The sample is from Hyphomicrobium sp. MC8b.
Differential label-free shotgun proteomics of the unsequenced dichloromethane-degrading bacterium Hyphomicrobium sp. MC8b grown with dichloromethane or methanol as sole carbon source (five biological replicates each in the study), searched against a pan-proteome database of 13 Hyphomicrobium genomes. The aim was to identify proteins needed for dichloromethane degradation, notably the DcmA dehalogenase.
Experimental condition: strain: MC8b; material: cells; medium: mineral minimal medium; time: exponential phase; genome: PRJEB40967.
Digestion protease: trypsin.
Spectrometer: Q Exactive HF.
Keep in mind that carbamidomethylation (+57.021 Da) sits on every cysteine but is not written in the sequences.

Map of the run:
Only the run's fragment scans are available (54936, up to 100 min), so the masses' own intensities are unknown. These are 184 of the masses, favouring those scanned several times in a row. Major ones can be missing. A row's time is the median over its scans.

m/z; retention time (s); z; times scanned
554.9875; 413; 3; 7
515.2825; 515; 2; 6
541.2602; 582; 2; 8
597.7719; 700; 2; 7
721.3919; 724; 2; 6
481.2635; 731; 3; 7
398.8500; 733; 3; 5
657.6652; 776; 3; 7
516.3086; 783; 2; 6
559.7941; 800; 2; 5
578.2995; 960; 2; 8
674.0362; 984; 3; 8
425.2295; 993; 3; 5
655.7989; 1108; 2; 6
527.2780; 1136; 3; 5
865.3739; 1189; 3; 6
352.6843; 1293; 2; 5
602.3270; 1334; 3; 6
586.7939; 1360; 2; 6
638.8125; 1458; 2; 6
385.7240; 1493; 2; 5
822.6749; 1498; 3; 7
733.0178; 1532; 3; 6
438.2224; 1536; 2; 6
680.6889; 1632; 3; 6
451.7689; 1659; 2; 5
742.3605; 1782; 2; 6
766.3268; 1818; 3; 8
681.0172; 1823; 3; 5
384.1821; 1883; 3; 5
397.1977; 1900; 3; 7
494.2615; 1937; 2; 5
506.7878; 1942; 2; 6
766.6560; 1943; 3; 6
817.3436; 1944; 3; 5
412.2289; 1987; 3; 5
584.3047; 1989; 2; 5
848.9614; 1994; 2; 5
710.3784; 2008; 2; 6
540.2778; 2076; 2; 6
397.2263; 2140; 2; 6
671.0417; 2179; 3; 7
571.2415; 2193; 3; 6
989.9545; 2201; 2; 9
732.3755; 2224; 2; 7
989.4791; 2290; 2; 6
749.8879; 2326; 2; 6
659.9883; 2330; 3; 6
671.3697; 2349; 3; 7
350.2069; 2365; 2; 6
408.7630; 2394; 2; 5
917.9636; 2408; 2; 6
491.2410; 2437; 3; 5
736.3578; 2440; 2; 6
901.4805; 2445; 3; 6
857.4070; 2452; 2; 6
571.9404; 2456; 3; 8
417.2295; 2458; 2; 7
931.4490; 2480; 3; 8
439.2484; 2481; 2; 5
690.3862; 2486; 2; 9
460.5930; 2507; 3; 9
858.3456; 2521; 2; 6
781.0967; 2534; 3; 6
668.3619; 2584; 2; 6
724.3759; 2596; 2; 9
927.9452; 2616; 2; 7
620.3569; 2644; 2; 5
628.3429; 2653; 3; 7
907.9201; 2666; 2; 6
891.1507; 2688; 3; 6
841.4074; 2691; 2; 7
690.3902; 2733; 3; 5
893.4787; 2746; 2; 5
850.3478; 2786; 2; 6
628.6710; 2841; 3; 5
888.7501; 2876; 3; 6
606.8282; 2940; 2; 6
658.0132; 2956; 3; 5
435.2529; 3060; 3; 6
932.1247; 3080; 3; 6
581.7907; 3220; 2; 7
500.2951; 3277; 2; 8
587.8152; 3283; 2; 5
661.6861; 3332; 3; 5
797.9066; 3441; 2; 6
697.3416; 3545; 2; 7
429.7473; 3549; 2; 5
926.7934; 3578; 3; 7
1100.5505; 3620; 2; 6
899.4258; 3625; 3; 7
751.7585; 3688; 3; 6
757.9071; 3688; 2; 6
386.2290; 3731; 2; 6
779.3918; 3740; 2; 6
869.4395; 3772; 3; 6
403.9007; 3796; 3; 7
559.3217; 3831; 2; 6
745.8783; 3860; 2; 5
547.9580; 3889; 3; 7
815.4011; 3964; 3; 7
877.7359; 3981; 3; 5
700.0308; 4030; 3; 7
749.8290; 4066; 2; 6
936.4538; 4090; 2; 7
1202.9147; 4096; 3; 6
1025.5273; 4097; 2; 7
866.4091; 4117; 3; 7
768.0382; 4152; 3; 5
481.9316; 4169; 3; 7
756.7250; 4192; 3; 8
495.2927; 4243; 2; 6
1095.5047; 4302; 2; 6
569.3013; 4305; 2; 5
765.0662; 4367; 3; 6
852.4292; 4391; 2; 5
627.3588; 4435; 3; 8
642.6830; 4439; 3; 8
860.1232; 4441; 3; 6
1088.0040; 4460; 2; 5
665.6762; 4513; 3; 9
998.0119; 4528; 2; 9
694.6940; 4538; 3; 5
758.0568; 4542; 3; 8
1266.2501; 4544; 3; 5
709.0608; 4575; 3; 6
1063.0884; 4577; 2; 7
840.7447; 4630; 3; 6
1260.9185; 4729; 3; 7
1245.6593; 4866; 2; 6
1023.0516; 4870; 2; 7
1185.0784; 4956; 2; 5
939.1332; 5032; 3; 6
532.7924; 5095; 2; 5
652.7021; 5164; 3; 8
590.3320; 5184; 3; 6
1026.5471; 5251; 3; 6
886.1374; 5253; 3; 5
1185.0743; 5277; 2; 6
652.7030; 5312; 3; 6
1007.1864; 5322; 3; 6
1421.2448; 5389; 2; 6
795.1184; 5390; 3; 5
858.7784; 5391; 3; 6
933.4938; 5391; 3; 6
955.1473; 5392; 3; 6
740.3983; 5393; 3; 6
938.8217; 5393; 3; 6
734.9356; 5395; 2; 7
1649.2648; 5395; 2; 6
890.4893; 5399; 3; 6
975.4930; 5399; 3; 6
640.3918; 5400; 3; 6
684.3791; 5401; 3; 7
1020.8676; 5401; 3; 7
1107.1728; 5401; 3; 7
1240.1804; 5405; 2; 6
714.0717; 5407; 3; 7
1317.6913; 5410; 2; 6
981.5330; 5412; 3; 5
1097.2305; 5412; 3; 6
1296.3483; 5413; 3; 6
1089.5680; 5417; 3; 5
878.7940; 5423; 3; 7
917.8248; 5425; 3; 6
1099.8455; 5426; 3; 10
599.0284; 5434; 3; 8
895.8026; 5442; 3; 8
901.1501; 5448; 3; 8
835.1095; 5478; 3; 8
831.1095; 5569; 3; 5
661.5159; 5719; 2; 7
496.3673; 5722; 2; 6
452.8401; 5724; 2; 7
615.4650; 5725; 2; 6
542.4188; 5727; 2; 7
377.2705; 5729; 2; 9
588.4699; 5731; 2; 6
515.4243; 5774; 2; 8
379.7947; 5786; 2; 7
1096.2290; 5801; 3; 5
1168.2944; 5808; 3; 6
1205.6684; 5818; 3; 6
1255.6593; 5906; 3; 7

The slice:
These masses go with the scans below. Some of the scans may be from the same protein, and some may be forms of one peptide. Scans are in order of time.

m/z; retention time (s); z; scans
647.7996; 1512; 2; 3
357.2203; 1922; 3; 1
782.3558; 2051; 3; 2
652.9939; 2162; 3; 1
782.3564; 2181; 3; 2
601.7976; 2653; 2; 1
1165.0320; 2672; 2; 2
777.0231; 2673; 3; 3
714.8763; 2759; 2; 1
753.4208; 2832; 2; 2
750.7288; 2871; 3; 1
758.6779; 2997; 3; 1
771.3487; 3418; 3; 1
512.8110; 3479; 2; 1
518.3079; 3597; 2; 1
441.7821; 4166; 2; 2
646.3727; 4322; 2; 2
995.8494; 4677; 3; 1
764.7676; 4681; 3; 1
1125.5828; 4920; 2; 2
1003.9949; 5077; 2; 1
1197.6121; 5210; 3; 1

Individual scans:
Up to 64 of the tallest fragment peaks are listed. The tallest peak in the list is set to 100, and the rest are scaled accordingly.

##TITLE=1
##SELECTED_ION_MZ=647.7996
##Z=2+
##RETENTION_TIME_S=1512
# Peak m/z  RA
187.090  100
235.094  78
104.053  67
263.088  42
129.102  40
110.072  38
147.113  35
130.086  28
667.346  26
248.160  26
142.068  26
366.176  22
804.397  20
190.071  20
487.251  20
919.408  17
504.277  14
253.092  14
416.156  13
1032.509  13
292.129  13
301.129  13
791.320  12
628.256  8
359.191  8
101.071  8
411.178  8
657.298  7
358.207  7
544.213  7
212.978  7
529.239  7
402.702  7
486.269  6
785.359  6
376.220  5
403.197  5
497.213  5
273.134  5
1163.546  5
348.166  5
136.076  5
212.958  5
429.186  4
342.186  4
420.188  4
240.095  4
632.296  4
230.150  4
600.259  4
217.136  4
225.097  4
Possible identities:
  MMLDHYQQTK, 0.99
Protein: Aldehyde dehydrogenase (SAMN04488557_0394, A0A1I7MV16, Hyphomicrobium facile)
Peaks accounted for: y1 (147.11); y2 (248.16); y3 (376.22); y4 (504.28); y5 (667.35); y6 (804.40); y6²⁺ (402.70); y8 (1032.51); y9 (1163.55); b2 (263.09); b5 (628.26); b6 (791.32); y1-H2O (129.10); y1-NH3 (130.09); y2-H2O (230.15); y3-H2O (358.21); y3-NH3 (359.19); y4-H2O (486.27); y4-NH3 (487.25); a2 (235.09); a5 (600.26); int(DH-CO) (225.10); int(DH) (253.09); int(HY-CO) (273.13); int(YQ) (292.13); int(HY) (301.13); int(LDH) (366.18); int(DHY) (416.16); int(YQQ) (420.19); int(HYQ) (429.19); int(MLDH) (497.21); int(LDHY) (529.24); int(DHYQ) (544.21); imm(Q) (101.07); imm(M) (104.05); imm(H) (110.07); imm(Y) (136.08)

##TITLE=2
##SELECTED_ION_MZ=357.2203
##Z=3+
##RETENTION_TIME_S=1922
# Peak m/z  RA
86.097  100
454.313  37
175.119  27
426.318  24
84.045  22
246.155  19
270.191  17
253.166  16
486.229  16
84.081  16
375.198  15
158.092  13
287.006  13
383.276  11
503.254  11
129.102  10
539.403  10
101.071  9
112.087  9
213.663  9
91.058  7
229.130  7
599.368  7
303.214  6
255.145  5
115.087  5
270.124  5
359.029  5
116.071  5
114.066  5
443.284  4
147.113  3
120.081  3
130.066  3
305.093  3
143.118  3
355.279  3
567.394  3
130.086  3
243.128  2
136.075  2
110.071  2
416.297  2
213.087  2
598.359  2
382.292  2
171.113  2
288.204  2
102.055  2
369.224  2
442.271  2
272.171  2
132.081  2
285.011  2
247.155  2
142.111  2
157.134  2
Possible identities:
  LRLAIQEAR, 0.99
Protein: Probable transcriptional regulatory protein HYPDE_35803 (HYPDE_35803, N0B981, Hyphomicrobium denitrificans)
Peaks accounted for: y1 (175.12); y2 (246.16); y3 (375.20); y4 (503.25); b2 (270.19); b3 (383.28); b4 (454.31); b5 (567.39); y1-NH3 (158.09); y2-NH3 (229.13); y4-NH3 (486.23); y4-H2O²⁺ (243.13); b2-NH3 (253.17); a3 (355.28); a4 (426.32); a5 (539.40); imm(E-H2O) (84.05); imm(L/I) (86.10); imm(Q) (101.07); imm(E) (102.06); imm(R-NH3) (112.09)

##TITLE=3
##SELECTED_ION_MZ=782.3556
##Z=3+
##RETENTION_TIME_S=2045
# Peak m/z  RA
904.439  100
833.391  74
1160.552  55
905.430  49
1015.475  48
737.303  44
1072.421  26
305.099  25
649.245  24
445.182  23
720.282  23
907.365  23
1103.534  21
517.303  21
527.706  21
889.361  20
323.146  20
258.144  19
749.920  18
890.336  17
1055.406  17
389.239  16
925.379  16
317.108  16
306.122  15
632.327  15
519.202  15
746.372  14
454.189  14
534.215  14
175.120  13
Possible identities:
  QGHPMDASTM(ox)IGAQASNDQLEK, 0.95
Protein: Aldehyde dehydrogenase (SAMN04488557_0394, A0A1I7MV16, Hyphomicrobium facile)
Peaks accounted for: y3 (389.24); y4 (517.30); y5 (632.33); y6 (746.37); y7 (833.39); y8 (904.44); y10 (1103.53); y11 (1160.55); b3 (323.15); b7 (737.30); b9 (925.38); b10 (1072.42); y2-H2O (258.14); y9-NH3 (1015.48); b3-NH3 (306.12); b5-NH3 (534.22); b6-NH3 (649.25); b7-NH3 (720.28); b9-H2O (907.37); b9-H2O²⁺ (454.19); b10-NH3 (1055.41); b10-H2O²⁺ (527.71); int(SND) (317.11)

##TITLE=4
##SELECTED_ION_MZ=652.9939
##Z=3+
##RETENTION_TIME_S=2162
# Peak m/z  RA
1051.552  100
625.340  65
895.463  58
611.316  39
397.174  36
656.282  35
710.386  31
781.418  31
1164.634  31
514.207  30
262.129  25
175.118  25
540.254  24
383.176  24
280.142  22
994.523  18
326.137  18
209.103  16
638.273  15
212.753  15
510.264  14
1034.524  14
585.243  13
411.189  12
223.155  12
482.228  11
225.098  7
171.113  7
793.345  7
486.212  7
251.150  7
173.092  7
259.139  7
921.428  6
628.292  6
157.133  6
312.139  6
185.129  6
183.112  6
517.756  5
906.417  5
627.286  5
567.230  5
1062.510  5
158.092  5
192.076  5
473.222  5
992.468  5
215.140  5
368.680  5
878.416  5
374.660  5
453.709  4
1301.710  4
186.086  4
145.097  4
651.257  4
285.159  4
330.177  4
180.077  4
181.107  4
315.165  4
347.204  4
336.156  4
Possible identities:
  AAHSSMAHLGVNAVTYATR, 0.98
Protein: Acetylornithine deacetylase (SAMN04488557_0041, A0A1I7MTH2, Hyphomicrobium facile)
Peaks accounted for: y1 (175.12); y3 (347.20); y4 (510.26); y5 (611.32); y6 (710.39); y7 (781.42); y8 (895.46); y9 (994.52); y10 (1051.55); y11 (1164.63); y12 (1301.71); b3 (280.14); b6 (585.24); b7 (656.28); b8 (793.35); b8²⁺ (397.17); b9 (906.42); b9²⁺ (453.71); b10²⁺ (482.23); b11 (1062.51); y1-NH3 (158.09); y2-NH3 (259.14); y3-NH3 (330.18); y10-NH3 (1034.52); b3-H2O (262.13); b6-H2O (567.23); b7-H2O (638.27); b10-H2O²⁺ (473.22); int(AT-CO) (145.10); int(LG) (171.11); int(AT) (173.09); int(AH-CO) (181.11); int(NA) (186.09); int(AH) (209.10); int(HL-CO) (223.16); int(HS) (225.10); int(HL) (251.15); int(TYA) (336.16)

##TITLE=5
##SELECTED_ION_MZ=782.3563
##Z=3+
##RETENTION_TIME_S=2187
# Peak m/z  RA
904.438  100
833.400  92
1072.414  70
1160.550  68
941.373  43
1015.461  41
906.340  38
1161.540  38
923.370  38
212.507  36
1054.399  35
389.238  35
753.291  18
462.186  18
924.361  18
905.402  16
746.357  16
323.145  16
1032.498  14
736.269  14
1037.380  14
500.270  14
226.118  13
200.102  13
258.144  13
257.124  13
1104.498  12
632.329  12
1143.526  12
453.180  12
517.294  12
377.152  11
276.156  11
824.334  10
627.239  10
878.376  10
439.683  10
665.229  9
The same precursor as scan 3, but 2 min later. A modification may sit on another residue here, which would move the fragments between the two sites. Shared peaks include that scan's b10, y3, y4, y5, y6, y7, y8 and y11.
Possible identities:
  QGHPM(ox)DASTMIGAQASNDQLEK, 0.99
Protein: Aldehyde dehydrogenase (SAMN04488557_0394, A0A1I7MV16, Hyphomicrobium facile)
Peaks accounted for: y2 (276.16); y3 (389.24); y4 (517.29); y5 (632.33); y6 (746.36); y7 (833.40); y8 (904.44); y9 (1032.50); y11 (1160.55); b3 (323.15); b7 (753.29); b7²⁺ (377.15); b9 (941.37); b10 (1072.41); y2-H2O (258.14); y4-NH3 (500.27); y9-NH3 (1015.46); y11-NH3 (1143.53); b6-NH3 (665.23); b7-NH3 (736.27); b9-H2O (923.37); b9-NH3 (924.36); b9-H2O²⁺ (462.19); b10-H2O (1054.40); int(AQ) (200.10); int(GAQ) (257.12)

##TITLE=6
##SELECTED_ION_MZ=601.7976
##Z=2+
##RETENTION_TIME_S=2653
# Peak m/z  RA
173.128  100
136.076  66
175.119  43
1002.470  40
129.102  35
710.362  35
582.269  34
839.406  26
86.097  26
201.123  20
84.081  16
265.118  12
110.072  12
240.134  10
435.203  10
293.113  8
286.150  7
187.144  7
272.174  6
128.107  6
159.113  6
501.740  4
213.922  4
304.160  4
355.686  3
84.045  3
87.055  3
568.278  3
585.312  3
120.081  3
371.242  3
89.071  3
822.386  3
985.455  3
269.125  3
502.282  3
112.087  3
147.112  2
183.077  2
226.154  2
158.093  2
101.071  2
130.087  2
Possible identities:
  SIYEKFMER, 0.99
Protein: Aldehyde dehydrogenase (SAMN04488557_0394, A0A1I7MV16, Hyphomicrobium facile)
Peaks accounted for: y1 (175.12); y2 (304.16); y3 (435.20); y4 (582.27); y5 (710.36); y5²⁺ (355.69); y6 (839.41); y7 (1002.47); y7²⁺ (501.74); b2 (201.12); y1-NH3 (158.09); y2-H2O (286.15); y6-NH3 (822.39); a2 (173.13); int(YE-CO) (265.12); int(YE) (293.11); int(YEKF) (568.28); imm(E-H2O) (84.05); imm(K-NH3) (84.08); imm(L/I) (86.10); imm(R-NH3) (112.09); imm(F) (120.08); imm(Y) (136.08)

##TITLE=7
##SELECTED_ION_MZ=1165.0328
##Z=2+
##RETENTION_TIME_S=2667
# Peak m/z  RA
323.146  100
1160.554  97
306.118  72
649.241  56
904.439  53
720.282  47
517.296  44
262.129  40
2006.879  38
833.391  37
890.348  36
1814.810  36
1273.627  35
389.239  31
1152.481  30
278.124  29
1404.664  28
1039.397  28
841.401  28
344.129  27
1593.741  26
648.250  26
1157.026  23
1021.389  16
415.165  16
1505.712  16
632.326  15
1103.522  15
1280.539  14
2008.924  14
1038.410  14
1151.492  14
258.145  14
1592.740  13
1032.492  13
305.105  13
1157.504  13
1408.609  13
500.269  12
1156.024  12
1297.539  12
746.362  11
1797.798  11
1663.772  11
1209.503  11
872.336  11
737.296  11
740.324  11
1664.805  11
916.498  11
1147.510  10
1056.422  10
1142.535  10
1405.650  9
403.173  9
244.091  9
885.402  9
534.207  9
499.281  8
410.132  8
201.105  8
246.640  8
Compared with scan 3, this peptide measures about 15.99 Da lighter. The peaks in common include scan 3's y3, y4, y5, y6, y7, y8, y10 and y11. Shifted by that mass: scan 3's b10 to 1056.42.
Possible identities:
  QGHPMDASTMIGAQASNDQLEK, 0.99
Protein: Aldehyde dehydrogenase (SAMN04488557_0394, A0A1I7MV16, Hyphomicrobium facile)
Peaks accounted for: y3 (389.24); y4 (517.30); y5 (632.33); y6 (746.36); y7 (833.39); y8 (904.44); y9 (1032.49); y10 (1103.52); y11 (1160.55); y12 (1273.63); y13 (1404.66); y14 (1505.71); y15 (1592.74); y16 (1663.77); y19 (2006.88); b3 (323.15); b7 (737.30); b10 (1056.42); b13 (1297.54); y2-H2O (258.15); y4-H2O (499.28); y4-NH3 (500.27); y11-H2O (1142.54); b3-NH3 (306.12); b4-NH3 (403.17); b5-NH3 (534.21); b6-H2O (648.25); b6-NH3 (649.24); b7-NH3 (720.28); b10-H2O (1038.41); b10-NH3 (1039.40); b11-H2O (1151.49); b11-NH3 (1152.48); b12-NH3 (1209.50); b13-NH3 (1280.54); b14-NH3 (1408.61); b15-NH3²⁺ (740.32); p-H2O²⁺ (1156.02); int(DQ) (244.09); int(PMDA) (415.17)

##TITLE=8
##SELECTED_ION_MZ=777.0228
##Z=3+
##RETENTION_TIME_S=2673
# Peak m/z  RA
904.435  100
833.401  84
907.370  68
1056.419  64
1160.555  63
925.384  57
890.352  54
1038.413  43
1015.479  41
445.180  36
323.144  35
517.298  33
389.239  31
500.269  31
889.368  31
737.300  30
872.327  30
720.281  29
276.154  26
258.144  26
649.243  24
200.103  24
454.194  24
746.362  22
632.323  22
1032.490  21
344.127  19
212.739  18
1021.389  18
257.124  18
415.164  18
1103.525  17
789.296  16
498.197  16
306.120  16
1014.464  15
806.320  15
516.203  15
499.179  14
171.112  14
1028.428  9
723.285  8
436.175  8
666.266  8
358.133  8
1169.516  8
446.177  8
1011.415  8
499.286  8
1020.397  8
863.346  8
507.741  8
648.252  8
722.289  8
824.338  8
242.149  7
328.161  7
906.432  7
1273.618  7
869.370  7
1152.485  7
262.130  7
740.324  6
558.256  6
Same neutral mass as scan 7, in a different charge state and at about the same time. Recurring here: scan 7's y5, y6, y7, y8, y9, y10, y11 and y12.
Possible identities:
  QGHPMDASTMIGAQASNDQLEK, 0.99
Protein: Aldehyde dehydrogenase (SAMN04488557_0394, A0A1I7MV16, Hyphomicrobium facile)
Peaks accounted for: y2 (276.15); y3 (389.24); y4 (517.30); y5 (632.32); y6 (746.36); y7 (833.40); y8 (904.44); y9 (1032.49); y10 (1103.53); y11 (1160.56); y12 (1273.62); b3 (323.14); b6 (666.27); b7 (737.30); b8 (824.34); b9 (925.38); b10 (1056.42); b11 (1169.52); y2-H2O (258.14); y4-H2O (499.29); y4-NH3 (500.27); y9-NH3 (1015.48); y9-H2O²⁺ (507.74); b3-NH3 (306.12); b6-H2O (648.25); b6-NH3 (649.24); b7-NH3 (720.28); b8-H2O (806.32); b9-H2O (907.37); b9-H2O²⁺ (454.19); b10-H2O (1038.41); b11-NH3 (1152.49); b15-NH3²⁺ (740.32); a10 (1028.43); int(IG) (171.11); int(AQ) (200.10); int(QL) (242.15); int(GAQ) (257.12); int(GAQA) (328.16); int(PMD) (344.13); int(NDQ) (358.13); int(PMDA) (415.16)

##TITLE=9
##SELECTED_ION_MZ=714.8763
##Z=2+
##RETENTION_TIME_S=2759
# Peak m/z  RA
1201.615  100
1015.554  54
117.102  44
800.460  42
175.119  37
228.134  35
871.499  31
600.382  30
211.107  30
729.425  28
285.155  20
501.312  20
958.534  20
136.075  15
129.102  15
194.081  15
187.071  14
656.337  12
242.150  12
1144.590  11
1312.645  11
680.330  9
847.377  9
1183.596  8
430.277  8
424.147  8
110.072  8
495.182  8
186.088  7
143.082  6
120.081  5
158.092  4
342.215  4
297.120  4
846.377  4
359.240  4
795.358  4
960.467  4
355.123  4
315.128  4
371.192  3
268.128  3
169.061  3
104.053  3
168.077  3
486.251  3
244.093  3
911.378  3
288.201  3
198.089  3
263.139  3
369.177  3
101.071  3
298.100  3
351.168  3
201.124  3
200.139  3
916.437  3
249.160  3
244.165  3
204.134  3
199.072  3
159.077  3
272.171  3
Possible identities:
  VQGEGSAAEVAAAIR, 0.99
Protein: a variant or close relative of Exodeoxyribonuclease 7 large subunit (xseA, A0A1I7NLL0, Hyphomicrobium facile)
Peaks accounted for: y1 (175.12); y2 (288.20); y3 (359.24); y4 (430.28); y5 (501.31); y6 (600.38); y7 (729.43); y8 (800.46); y9 (871.50); y10 (958.53); y11 (1015.55); y12 (1144.59); y13 (1201.62); b2 (228.13); b3 (285.16); y1-NH3 (158.09); y3-NH3 (342.22); y13-H2O (1183.60); y14-NH3 (1312.65); y14-H2O²⁺ (656.34); b2-NH3 (211.11); b3-NH3 (268.13); a2 (200.14); int(AA) (143.08); int(SA) (159.08); int(GE-H2O) (169.06); int(QG) (186.09); int(GE) (187.07); int(VAA) (242.15); int(GEG) (244.09); int(QGE-H2O) (297.12); int(QGE) (315.13); int(AAEV) (371.19); imm(Q) (101.07)

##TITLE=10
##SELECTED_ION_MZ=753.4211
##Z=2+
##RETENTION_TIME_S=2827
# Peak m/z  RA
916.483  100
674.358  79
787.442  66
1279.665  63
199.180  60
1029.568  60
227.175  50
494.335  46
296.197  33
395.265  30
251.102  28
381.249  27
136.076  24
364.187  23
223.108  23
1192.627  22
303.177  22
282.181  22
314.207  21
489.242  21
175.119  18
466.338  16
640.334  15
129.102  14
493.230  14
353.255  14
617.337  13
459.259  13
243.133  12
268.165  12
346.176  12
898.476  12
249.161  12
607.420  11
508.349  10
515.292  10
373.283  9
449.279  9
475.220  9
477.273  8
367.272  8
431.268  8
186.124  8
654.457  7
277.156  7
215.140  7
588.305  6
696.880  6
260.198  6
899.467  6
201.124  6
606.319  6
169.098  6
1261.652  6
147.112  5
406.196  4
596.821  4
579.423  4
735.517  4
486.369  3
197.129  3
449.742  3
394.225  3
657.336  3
Possible identities:
  ILSYIEIGKGEGAR, 0.99
Protein: Aldehyde dehydrogenase (SAMN04488557_0394, A0A1I7MV16, Hyphomicrobium facile)
Peaks accounted for: y1 (175.12); y3 (303.18); y5 (489.24); y6 (617.34); y7 (674.36); y8 (787.44); y8²⁺ (394.23); y9 (916.48); y10 (1029.57); y10²⁺ (515.29); y11 (1192.63); y11²⁺ (596.82); y12 (1279.67); y12²⁺ (640.33); y13²⁺ (696.88); b2 (227.18); b3 (314.21); b4 (477.27); y7-NH3 (657.34); y9-H2O (898.48); y9-H2O²⁺ (449.74); y11-NH3²⁺ (588.31); y12-H2O (1261.65); b3-H2O (296.20); b4-H2O (459.26); a2 (199.18); a4 (449.28); int(GK) (186.12); int(LS) (201.12); int(IE-CO) (215.14); int(SY-CO) (223.11); int(IE) (243.13); int(YI-CO) (249.16); int(SY) (251.10); int(YI) (277.16); int(LSY-H2O) (346.18); int(LSY) (364.19); int(YIE) (406.20); int(SYIE) (493.23); imm(Y) (136.08)

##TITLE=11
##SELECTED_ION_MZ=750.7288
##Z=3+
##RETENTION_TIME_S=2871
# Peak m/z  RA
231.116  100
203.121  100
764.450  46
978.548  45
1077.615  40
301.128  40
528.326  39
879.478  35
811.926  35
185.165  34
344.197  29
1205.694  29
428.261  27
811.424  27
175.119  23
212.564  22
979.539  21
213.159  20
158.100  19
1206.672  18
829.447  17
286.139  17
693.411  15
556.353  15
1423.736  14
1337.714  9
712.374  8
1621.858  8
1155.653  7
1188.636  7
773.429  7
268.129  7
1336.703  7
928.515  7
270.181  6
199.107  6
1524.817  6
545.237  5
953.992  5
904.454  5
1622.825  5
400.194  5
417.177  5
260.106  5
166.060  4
Possible identities:
  MVIVGEPTSMQVVDAHKGPVR, 0.99
Protein: Acetylornithine deacetylase (SAMN04488557_0041, A0A1I7MTH2, Hyphomicrobium facile)
Peaks accounted for: y1 (175.12); y4 (428.26); y5 (556.35); y6 (693.41); y7 (764.45); y8 (879.48); y9 (978.55); y10 (1077.62); y12 (1336.70); y13 (1423.74); y13²⁺ (712.37); y15 (1621.86); y15²⁺ (811.42); y17²⁺ (904.45); y18²⁺ (953.99); b2 (231.12); b3 (344.20); y11-NH3 (1188.64); a2 (203.12); int(VI-CO) (185.17); int(PT) (199.11); int(VI) (213.16); int(MQ) (260.11); int(VGE-H2O) (268.13); int(IVG) (270.18); int(VGE) (286.14); int(PTSM) (417.18); int(PTSMQ) (545.24); y15²⁺+i (811.93); y12+i (1337.71)

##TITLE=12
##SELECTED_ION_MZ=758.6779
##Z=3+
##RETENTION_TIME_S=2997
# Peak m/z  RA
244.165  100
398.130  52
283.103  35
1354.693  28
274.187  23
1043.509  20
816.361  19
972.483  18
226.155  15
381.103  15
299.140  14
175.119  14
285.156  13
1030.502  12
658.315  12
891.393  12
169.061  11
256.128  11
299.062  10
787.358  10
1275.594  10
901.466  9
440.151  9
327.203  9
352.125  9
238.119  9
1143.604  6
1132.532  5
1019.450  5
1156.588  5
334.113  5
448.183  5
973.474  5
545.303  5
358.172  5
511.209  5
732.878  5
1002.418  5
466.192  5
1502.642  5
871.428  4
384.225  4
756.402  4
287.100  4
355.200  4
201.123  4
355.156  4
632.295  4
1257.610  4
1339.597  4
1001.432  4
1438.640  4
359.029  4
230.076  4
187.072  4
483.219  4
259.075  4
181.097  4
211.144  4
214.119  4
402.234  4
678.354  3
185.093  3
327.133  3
Possible identities: no peptide assigned

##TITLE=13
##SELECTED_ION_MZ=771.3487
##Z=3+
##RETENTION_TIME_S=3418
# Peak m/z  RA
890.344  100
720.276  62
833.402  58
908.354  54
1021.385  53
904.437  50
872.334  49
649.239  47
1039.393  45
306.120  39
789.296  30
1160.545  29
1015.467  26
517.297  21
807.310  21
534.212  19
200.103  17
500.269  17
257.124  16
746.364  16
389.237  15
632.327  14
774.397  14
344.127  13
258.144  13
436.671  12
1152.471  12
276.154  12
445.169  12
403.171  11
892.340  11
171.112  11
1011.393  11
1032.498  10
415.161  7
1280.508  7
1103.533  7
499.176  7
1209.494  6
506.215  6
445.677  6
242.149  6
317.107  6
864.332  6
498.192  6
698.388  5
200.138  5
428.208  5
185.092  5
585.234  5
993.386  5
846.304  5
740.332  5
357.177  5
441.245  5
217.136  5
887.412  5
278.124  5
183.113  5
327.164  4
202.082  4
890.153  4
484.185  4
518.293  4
Compared with scan 8, this peptide measures about 17.02 Da lighter. Recurring here: scan 8's y4, y5, y6, y7, y8, y9, y10 and y11. Shifted by that mass: scan 8's b3 to 306.12, b6 to 649.24, b7 to 720.28, b8 to 807.31, b9 to 908.35.
Possible identities:
  (pyro)-QGHPMDASTMIGAQASNDQLEK, 0.99
Protein: Aldehyde dehydrogenase (SAMN04488557_0394, A0A1I7MV16, Hyphomicrobium facile)
Peaks accounted for: y2 (276.15); y3 (389.24); y4 (517.30); y5 (632.33); y6 (746.36); y7 (833.40); y8 (904.44); y9 (1032.50); y10 (1103.53); y11 (1160.55); b3 (306.12); b4 (403.17); b5 (534.21); b6 (649.24); b7 (720.28); b8 (807.31); b9 (908.35); b10 (1039.39); b11 (1152.47); b12 (1209.49); b15²⁺ (740.33); y2-H2O (258.14); y4-NH3 (500.27); y8-NH3 (887.41); y9-NH3 (1015.47); b8-H2O (789.30); b9-H2O (890.34); b9-H2O²⁺ (445.68); b10-H2O (1021.39); a3 (278.12); a5 (506.22); a10 (1011.39); int(IG) (171.11); int(AQ) (200.10); int(SN) (202.08); int(QL) (242.15); int(GAQ) (257.12); int(SND) (317.11); int(PMD) (344.13); int(DQL) (357.18); int(PMDA) (415.16); int(SNDQ) (445.17)

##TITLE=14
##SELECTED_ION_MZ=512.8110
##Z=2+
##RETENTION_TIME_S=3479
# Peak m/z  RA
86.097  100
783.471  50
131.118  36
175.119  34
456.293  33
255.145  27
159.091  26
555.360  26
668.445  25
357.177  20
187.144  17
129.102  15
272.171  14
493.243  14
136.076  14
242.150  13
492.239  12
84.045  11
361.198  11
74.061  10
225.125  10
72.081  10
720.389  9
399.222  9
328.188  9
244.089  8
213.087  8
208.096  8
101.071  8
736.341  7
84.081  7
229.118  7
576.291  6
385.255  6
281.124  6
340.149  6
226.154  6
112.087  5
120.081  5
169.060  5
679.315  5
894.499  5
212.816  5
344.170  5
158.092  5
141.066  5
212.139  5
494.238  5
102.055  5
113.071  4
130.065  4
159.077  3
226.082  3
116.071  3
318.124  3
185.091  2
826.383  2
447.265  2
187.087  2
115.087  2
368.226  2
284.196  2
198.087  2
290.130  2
Possible identities:
  LQDLVALPR, 0.99
Protein: Exodeoxyribonuclease 7 large subunit (xseA, A0A1I7NLL0, Hyphomicrobium facile)
Peaks accounted for: y1 (175.12); y2 (272.17); y3 (385.26); y4 (456.29); y5 (555.36); y6 (668.45); y7 (783.47); b2 (242.15); b3 (357.18); y1-NH3 (158.09); y2-NH3 (255.15); y3-NH3 (368.23); y8-NH3 (894.50); y8-H2O²⁺ (447.27); b2-NH3 (225.13); b3-NH3 (340.15); int(DL) (229.12); int(LVA) (284.20); int(DLV) (328.19); int(DLVA) (399.22); imm(V) (72.08); imm(Q-NH3) (84.05); imm(L/I) (86.10); imm(Q) (101.07); imm(R-NH3) (112.09)

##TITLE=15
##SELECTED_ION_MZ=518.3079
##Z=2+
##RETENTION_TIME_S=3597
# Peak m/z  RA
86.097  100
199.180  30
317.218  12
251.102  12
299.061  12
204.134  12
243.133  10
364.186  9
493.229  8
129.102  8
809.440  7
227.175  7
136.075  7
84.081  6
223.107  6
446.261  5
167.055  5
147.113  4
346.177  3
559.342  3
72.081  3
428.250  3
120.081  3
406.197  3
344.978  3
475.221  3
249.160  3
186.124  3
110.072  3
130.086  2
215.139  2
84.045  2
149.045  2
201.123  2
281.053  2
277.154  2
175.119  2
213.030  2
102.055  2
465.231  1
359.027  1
Relative to scan 10, this peptide measures about 470.23 Da lighter. The peaks in common include scan 10's b2. Shifted by that mass: that scan's y6 to 147.11 (y1 here), y7 to 204.13 (y2 here), y8 to 317.22 (y3 here), y9 to 446.26 (y4 here), y10 to 559.34 (y5 here).
Possible identities:
  ILSYIEIGK, 0.99
Protein: Aldehyde dehydrogenase (SAMN04488557_0394, A0A1I7MV16, Hyphomicrobium facile)
Peaks accounted for: y1 (147.11); y2 (204.13); y3 (317.22); y4 (446.26); y5 (559.34); y7 (809.44); b2 (227.18); y1-H2O (129.10); y1-NH3 (130.09); y2-H2O (186.12); y4-H2O (428.25); a2 (199.18); int(LS) (201.12); int(IE-CO) (215.14); int(SY-CO) (223.11); int(IE) (243.13); int(YI-CO) (249.16); int(SY) (251.10); int(YI) (277.15); int(LSY-H2O) (346.18); int(LSY) (364.19); int(YIE) (406.20); int(SYIE) (493.23); imm(E-H2O) (84.05); imm(K-NH3) (84.08); imm(L/I) (86.10); imm(E) (102.06); imm(Y) (136.08)

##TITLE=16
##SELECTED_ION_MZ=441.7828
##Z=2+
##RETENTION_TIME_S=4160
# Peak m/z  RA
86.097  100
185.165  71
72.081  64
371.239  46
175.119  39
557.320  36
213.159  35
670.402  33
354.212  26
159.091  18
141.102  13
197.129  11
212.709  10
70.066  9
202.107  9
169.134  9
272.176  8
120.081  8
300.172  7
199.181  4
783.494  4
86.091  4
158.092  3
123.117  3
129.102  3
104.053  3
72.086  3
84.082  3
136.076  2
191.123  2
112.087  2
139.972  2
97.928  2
Possible identities:
  VLLWPVR, 0.98
Protein: Exodeoxyribonuclease 7 large subunit (xseA, A0A1I7NLL0, Hyphomicrobium facile)
Peaks accounted for: y1 (175.12); y3 (371.24); y4 (557.32); y5 (670.40); y6 (783.49); b2 (213.16); y1-NH3 (158.09); y3-NH3 (354.21); a2 (185.17); int(PV-CO) (169.13); int(PV) (197.13); int(LW-CO) (272.18); int(LW) (300.17); imm(P) (70.07); imm(V) (72.08); imm(L/I) (86.10); imm(R-NH3) (112.09); imm(W) (159.09)

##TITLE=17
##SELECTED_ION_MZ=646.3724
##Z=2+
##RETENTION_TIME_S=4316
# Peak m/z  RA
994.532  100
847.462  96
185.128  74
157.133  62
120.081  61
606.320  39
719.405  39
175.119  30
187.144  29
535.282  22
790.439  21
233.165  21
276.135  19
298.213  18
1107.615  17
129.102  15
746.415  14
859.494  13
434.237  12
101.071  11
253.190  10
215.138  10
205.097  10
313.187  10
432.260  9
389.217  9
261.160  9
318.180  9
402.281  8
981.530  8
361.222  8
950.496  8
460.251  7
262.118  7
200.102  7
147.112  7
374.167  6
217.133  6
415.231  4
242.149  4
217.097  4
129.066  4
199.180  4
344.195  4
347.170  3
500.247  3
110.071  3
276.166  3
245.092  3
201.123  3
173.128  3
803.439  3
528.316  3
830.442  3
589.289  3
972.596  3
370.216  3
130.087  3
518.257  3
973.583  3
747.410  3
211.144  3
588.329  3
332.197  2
Possible identities:
  ALIFGALATGTTR, 0.99
Protein: 3-phosphoshikimate 1-carboxyvinyltransferase (aroA, A0A1I7MV05, Hyphomicrobium facile)
Peaks accounted for: y1 (175.12); y2 (276.17); y4 (434.24); y5 (535.28); y6 (606.32); y7 (719.41); y8 (790.44); y9 (847.46); y10 (994.53); y11 (1107.62); b2 (185.13); b3 (298.21); y5-NH3 (518.26); y6-NH3 (589.29); y9-NH3 (830.44); y9-H2O²⁺ (415.23); a2 (157.13); int(GA-CO) (101.07); int(GA) (129.07); int(FG) (205.10); int(IF-CO) (233.17); int(GAL) (242.15); int(IF) (261.16); int(FGA) (276.14); int(GALA) (313.19); int(IFG) (318.18); int(IFGA) (389.22); imm(F) (120.08)

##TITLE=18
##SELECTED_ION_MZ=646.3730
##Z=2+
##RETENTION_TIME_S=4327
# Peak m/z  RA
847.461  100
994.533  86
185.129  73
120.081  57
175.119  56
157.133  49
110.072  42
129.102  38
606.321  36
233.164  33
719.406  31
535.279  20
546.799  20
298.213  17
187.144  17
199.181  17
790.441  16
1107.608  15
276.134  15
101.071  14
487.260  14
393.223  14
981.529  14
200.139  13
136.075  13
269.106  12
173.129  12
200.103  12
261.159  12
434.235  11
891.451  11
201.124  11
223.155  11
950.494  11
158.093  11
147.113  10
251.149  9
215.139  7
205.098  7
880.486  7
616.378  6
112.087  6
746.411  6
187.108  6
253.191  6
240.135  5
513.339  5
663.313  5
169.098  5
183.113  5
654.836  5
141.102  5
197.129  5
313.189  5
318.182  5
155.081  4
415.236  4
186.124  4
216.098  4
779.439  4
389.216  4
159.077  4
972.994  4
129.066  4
The same precursor as scan 17 and at about the same time. The peaks in common include that scan's y4, y5, y6, y7, y8, y9, y10 and y11.
Possible identities:
  ALIFGALATGTTR, 0.99
Protein: 3-phosphoshikimate 1-carboxyvinyltransferase (aroA, A0A1I7MV05, Hyphomicrobium facile)
Peaks accounted for: y1 (175.12); y4 (434.24); y5 (535.28); y6 (606.32); y7 (719.41); y8 (790.44); y9 (847.46); y10 (994.53); y11 (1107.61); b2 (185.13); b3 (298.21); y1-NH3 (158.09); a2 (157.13); int(GA-CO) (101.07); int(GA) (129.07); int(TG) (159.08); int(FG) (205.10); int(IF-CO) (233.16); int(IF) (261.16); int(FGA) (276.13); int(GALA) (313.19); int(IFG) (318.18); int(IFGA) (389.22); imm(R-NH3) (112.09); imm(F) (120.08)

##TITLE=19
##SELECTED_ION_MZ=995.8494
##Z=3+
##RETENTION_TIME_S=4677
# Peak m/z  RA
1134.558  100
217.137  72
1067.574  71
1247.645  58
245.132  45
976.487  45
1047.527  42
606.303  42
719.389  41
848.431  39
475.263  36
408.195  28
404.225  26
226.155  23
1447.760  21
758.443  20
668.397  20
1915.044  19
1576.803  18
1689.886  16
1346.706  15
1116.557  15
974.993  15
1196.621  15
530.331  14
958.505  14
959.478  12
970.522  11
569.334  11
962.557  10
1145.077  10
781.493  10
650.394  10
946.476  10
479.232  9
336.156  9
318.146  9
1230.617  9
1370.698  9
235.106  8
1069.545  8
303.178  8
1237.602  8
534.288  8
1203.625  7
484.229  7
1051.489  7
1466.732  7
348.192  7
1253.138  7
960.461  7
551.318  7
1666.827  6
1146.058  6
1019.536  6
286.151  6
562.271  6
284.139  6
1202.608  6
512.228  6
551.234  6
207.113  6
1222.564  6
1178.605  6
Possible identities: unassigned

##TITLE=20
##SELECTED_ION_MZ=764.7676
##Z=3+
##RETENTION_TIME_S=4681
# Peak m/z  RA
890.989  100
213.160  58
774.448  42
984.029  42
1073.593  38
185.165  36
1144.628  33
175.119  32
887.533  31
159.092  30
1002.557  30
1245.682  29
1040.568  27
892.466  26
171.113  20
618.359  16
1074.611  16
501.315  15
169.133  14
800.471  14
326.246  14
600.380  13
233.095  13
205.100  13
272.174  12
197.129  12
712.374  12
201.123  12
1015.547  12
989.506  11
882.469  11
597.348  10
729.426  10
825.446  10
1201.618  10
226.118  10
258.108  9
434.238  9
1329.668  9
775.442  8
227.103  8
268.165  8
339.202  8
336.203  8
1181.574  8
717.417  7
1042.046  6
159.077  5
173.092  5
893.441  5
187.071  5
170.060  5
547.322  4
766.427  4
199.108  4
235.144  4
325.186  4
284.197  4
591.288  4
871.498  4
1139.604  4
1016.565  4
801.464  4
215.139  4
Possible identities: none found

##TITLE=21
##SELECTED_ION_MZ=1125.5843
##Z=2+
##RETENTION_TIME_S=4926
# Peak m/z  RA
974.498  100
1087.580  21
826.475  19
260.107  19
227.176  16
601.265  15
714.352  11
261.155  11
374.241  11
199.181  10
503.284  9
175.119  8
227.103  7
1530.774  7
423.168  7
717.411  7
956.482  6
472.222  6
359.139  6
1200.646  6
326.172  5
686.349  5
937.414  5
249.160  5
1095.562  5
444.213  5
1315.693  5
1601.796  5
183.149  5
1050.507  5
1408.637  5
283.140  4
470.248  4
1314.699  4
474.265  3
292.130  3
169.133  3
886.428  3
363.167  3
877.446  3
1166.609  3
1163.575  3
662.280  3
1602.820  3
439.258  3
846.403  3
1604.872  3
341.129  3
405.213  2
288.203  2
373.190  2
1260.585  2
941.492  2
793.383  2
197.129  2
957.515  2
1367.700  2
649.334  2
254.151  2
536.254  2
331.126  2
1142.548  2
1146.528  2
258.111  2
Possible identities:
  LIMQYASENIIPCTLELGGK, 0.99
Protein: Aldehyde dehydrogenase (SAMN04488557_0394, A0A1I7MV16, Hyphomicrobium facile)
Peaks accounted for: y3 (261.16); y4 (374.24); y5 (503.28); y7 (717.41); y8 (877.45); y9 (974.50); y10 (1087.58); y11 (1200.65); y12 (1314.70); y14 (1530.77); y15 (1601.80); b2 (227.18); b5 (649.33); b9 (1050.51); b10 (1163.58); y9-H2O (956.48); b10-NH3 (1146.53); a2 (199.18); int(MQ) (260.11); int(QY) (292.13); int(SEN) (331.13); int(PCT-H2O) (341.13); int(PCT) (359.14); int(QYA) (363.17); int(IMQ) (373.19); int(MQY) (423.17); int(IPCT) (472.22); int(IMQY) (536.25); int(PCTLE) (601.27); int(PCTLEL) (714.35); y12+i (1315.69)

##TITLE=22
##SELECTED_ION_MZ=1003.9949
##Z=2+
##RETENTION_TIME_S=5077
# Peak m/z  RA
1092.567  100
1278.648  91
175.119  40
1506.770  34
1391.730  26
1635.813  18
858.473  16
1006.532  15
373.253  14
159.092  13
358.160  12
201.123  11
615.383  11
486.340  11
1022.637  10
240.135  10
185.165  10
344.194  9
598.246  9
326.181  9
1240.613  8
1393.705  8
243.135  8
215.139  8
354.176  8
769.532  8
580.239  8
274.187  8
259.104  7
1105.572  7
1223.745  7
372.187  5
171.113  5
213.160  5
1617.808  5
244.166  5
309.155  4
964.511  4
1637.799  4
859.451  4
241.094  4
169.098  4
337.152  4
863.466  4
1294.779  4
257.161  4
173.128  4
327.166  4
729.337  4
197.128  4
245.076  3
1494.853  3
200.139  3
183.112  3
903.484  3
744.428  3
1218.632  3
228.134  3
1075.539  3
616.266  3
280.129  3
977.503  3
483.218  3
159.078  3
Possible identities:
  GGGSLEDLWSFNEEIVVR, 0.99
Protein: Exodeoxyribonuclease 7 large subunit (xseA, A0A1I7NLL0, Hyphomicrobium facile)
Peaks accounted for: y1 (175.12); y2 (274.19); y3 (373.25); y4 (486.34); y5 (615.38); y6 (744.43); y7 (858.47); y9 (1092.57); y10 (1278.65); y11 (1391.73); y12 (1506.77); y13 (1635.81); b4 (259.10); b5 (372.19); b7 (616.27); b8 (729.34); y2-NH3 (257.16); y9-NH3 (1075.54); y13-H2O (1617.81); b4-H2O (241.09); b5-H2O (354.18); b6-H2O (483.22); b7-H2O (598.25); a5 (344.19); int(SL-CO) (173.13); int(SL-H2O) (183.11); int(IV-CO) (185.17); int(SL) (201.12); int(IV) (213.16); int(LE-CO) (215.14); int(LE) (243.14); int(ED) (245.08); int(LED) (358.16); imm(W) (159.09)

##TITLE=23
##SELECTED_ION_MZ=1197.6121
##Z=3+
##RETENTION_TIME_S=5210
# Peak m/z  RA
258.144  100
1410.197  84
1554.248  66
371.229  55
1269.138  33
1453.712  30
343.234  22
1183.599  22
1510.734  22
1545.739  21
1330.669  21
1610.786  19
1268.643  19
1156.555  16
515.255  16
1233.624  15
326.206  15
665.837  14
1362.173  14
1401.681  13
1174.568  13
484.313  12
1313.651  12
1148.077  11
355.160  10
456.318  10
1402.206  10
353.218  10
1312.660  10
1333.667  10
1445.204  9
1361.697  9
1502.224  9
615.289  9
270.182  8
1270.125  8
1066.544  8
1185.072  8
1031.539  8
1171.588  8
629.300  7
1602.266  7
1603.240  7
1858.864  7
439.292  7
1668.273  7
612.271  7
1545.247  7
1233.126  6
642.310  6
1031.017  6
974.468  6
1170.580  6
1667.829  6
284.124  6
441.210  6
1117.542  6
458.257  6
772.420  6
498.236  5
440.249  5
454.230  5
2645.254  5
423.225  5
Possible identities:
  TGVLISNSPGEAVAYAIFNLQDRGPFMINPQDR, 0.99
Peaks accounted for: y4 (515.26); y5 (629.30); y9 (1117.54); y10 (1174.57); y11 (1330.67); y11²⁺ (665.84); y16²⁺ (974.47); y17²⁺ (1031.02); y18²⁺ (1066.54); y19²⁺ (1148.08); y20²⁺ (1183.60); y21²⁺ (1233.13); y22²⁺ (1268.64); y25²⁺ (1410.20); y26²⁺ (1453.71); y27²⁺ (1510.73); y28²⁺ (1554.25); y29²⁺ (1610.79); b3 (258.14); b4 (371.23); b5 (484.31); b8 (772.42); y4-NH3 (498.24); y5-NH3 (612.27); y10-H2O (1156.56); y11-H2O (1312.66); y11-NH3 (1313.65); y25-NH3²⁺ (1401.68); y26-NH3²⁺ (1445.20); y27-NH3²⁺ (1502.22); y28-H2O²⁺ (1545.25); y28-NH3²⁺ (1545.74); y29-NH3²⁺ (1602.27); b4-H2O (353.22); a4 (343.23); a5 (456.32); int(GVL) (270.18); int(PGE) (284.12); int(PGEA) (355.16); int(PGEAV) (454.23); y21²⁺+i (1233.62); y22²⁺+i (1269.14)

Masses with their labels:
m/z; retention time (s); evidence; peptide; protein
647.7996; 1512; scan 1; MMLDHYQQTK; Aldehyde dehydrogenase (A0A1I7MV16)
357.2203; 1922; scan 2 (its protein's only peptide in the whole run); LRLAIQEAR; Probable transcriptional regulatory protein HYPDE_35803 (N0B981) (rests on one peptide)
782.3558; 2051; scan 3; QGHPMDASTM(ox)IGAQASNDQLEK; Aldehyde dehydrogenase (A0A1I7MV16)
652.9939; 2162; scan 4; AAHSSMAHLGVNAVTYATR; Acetylornithine deacetylase (A0A1I7MTH2)
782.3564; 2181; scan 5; QGHPM(ox)DASTMIGAQASNDQLEK; Aldehyde dehydrogenase (A0A1I7MV16)
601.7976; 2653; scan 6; SIYEKFMER; Aldehyde dehydrogenase (A0A1I7MV16)
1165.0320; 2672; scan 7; QGHPMDASTMIGAQASNDQLEK; Aldehyde dehydrogenase (A0A1I7MV16)
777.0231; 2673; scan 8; QGHPMDASTMIGAQASNDQLEK; Aldehyde dehydrogenase (A0A1I7MV16)
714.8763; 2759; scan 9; VQGEGSAAEVAAAIR; a variant or close relative of xseA
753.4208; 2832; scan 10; ILSYIEIGKGEGAR; Aldehyde dehydrogenase (A0A1I7MV16)
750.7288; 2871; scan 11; MVIVGEPTSMQVVDAHKGPVR; Acetylornithine deacetylase (A0A1I7MTH2)
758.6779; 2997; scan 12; no label; -
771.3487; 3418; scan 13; (pyro)-QGHPMDASTMIGAQASNDQLEK; Aldehyde dehydrogenase (A0A1I7MV16)
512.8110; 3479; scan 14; LQDLVALPR; xseA
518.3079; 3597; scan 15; ILSYIEIGK; Aldehyde dehydrogenase (A0A1I7MV16)
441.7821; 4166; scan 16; VLLWPVR; xseA
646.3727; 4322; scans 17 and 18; ALIFGALATGTTR; aroA
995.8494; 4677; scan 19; no label; -
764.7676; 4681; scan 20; no label; -
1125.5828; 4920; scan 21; LIMQYASENIIPCTLELGGK; Aldehyde dehydrogenase (A0A1I7MV16)
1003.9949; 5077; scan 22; GGGSLEDLWSFNEEIVVR; xseA
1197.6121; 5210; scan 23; TGVLISNSPGEAVAYAIFNLQDRGPFMINPQDR; -

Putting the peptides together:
- Scans 1, 3, 5, 6, 7, 8, 10, 13, 15 and 21: 6 peptides of Aldehyde dehydrogenase (SAMN04488557_0394, A0A1I7MV16, Hyphomicrobium facile). These scans cover residues 247-266, 312-320, 330-365 and 483-492 of its 506 residues.
- Scans 4 and 11: 2 peptides of Acetylornithine deacetylase (SAMN04488557_0041, A0A1I7MTH2, Hyphomicrobium facile). These scans cover residues 164-184 and 193-211 of its 389 residues.
- Scans 9, 14, 16 and 22: 4 peptides of Exodeoxyribonuclease 7 large subunit (xseA, A0A1I7NLL0, Hyphomicrobium facile) or of its close relatives.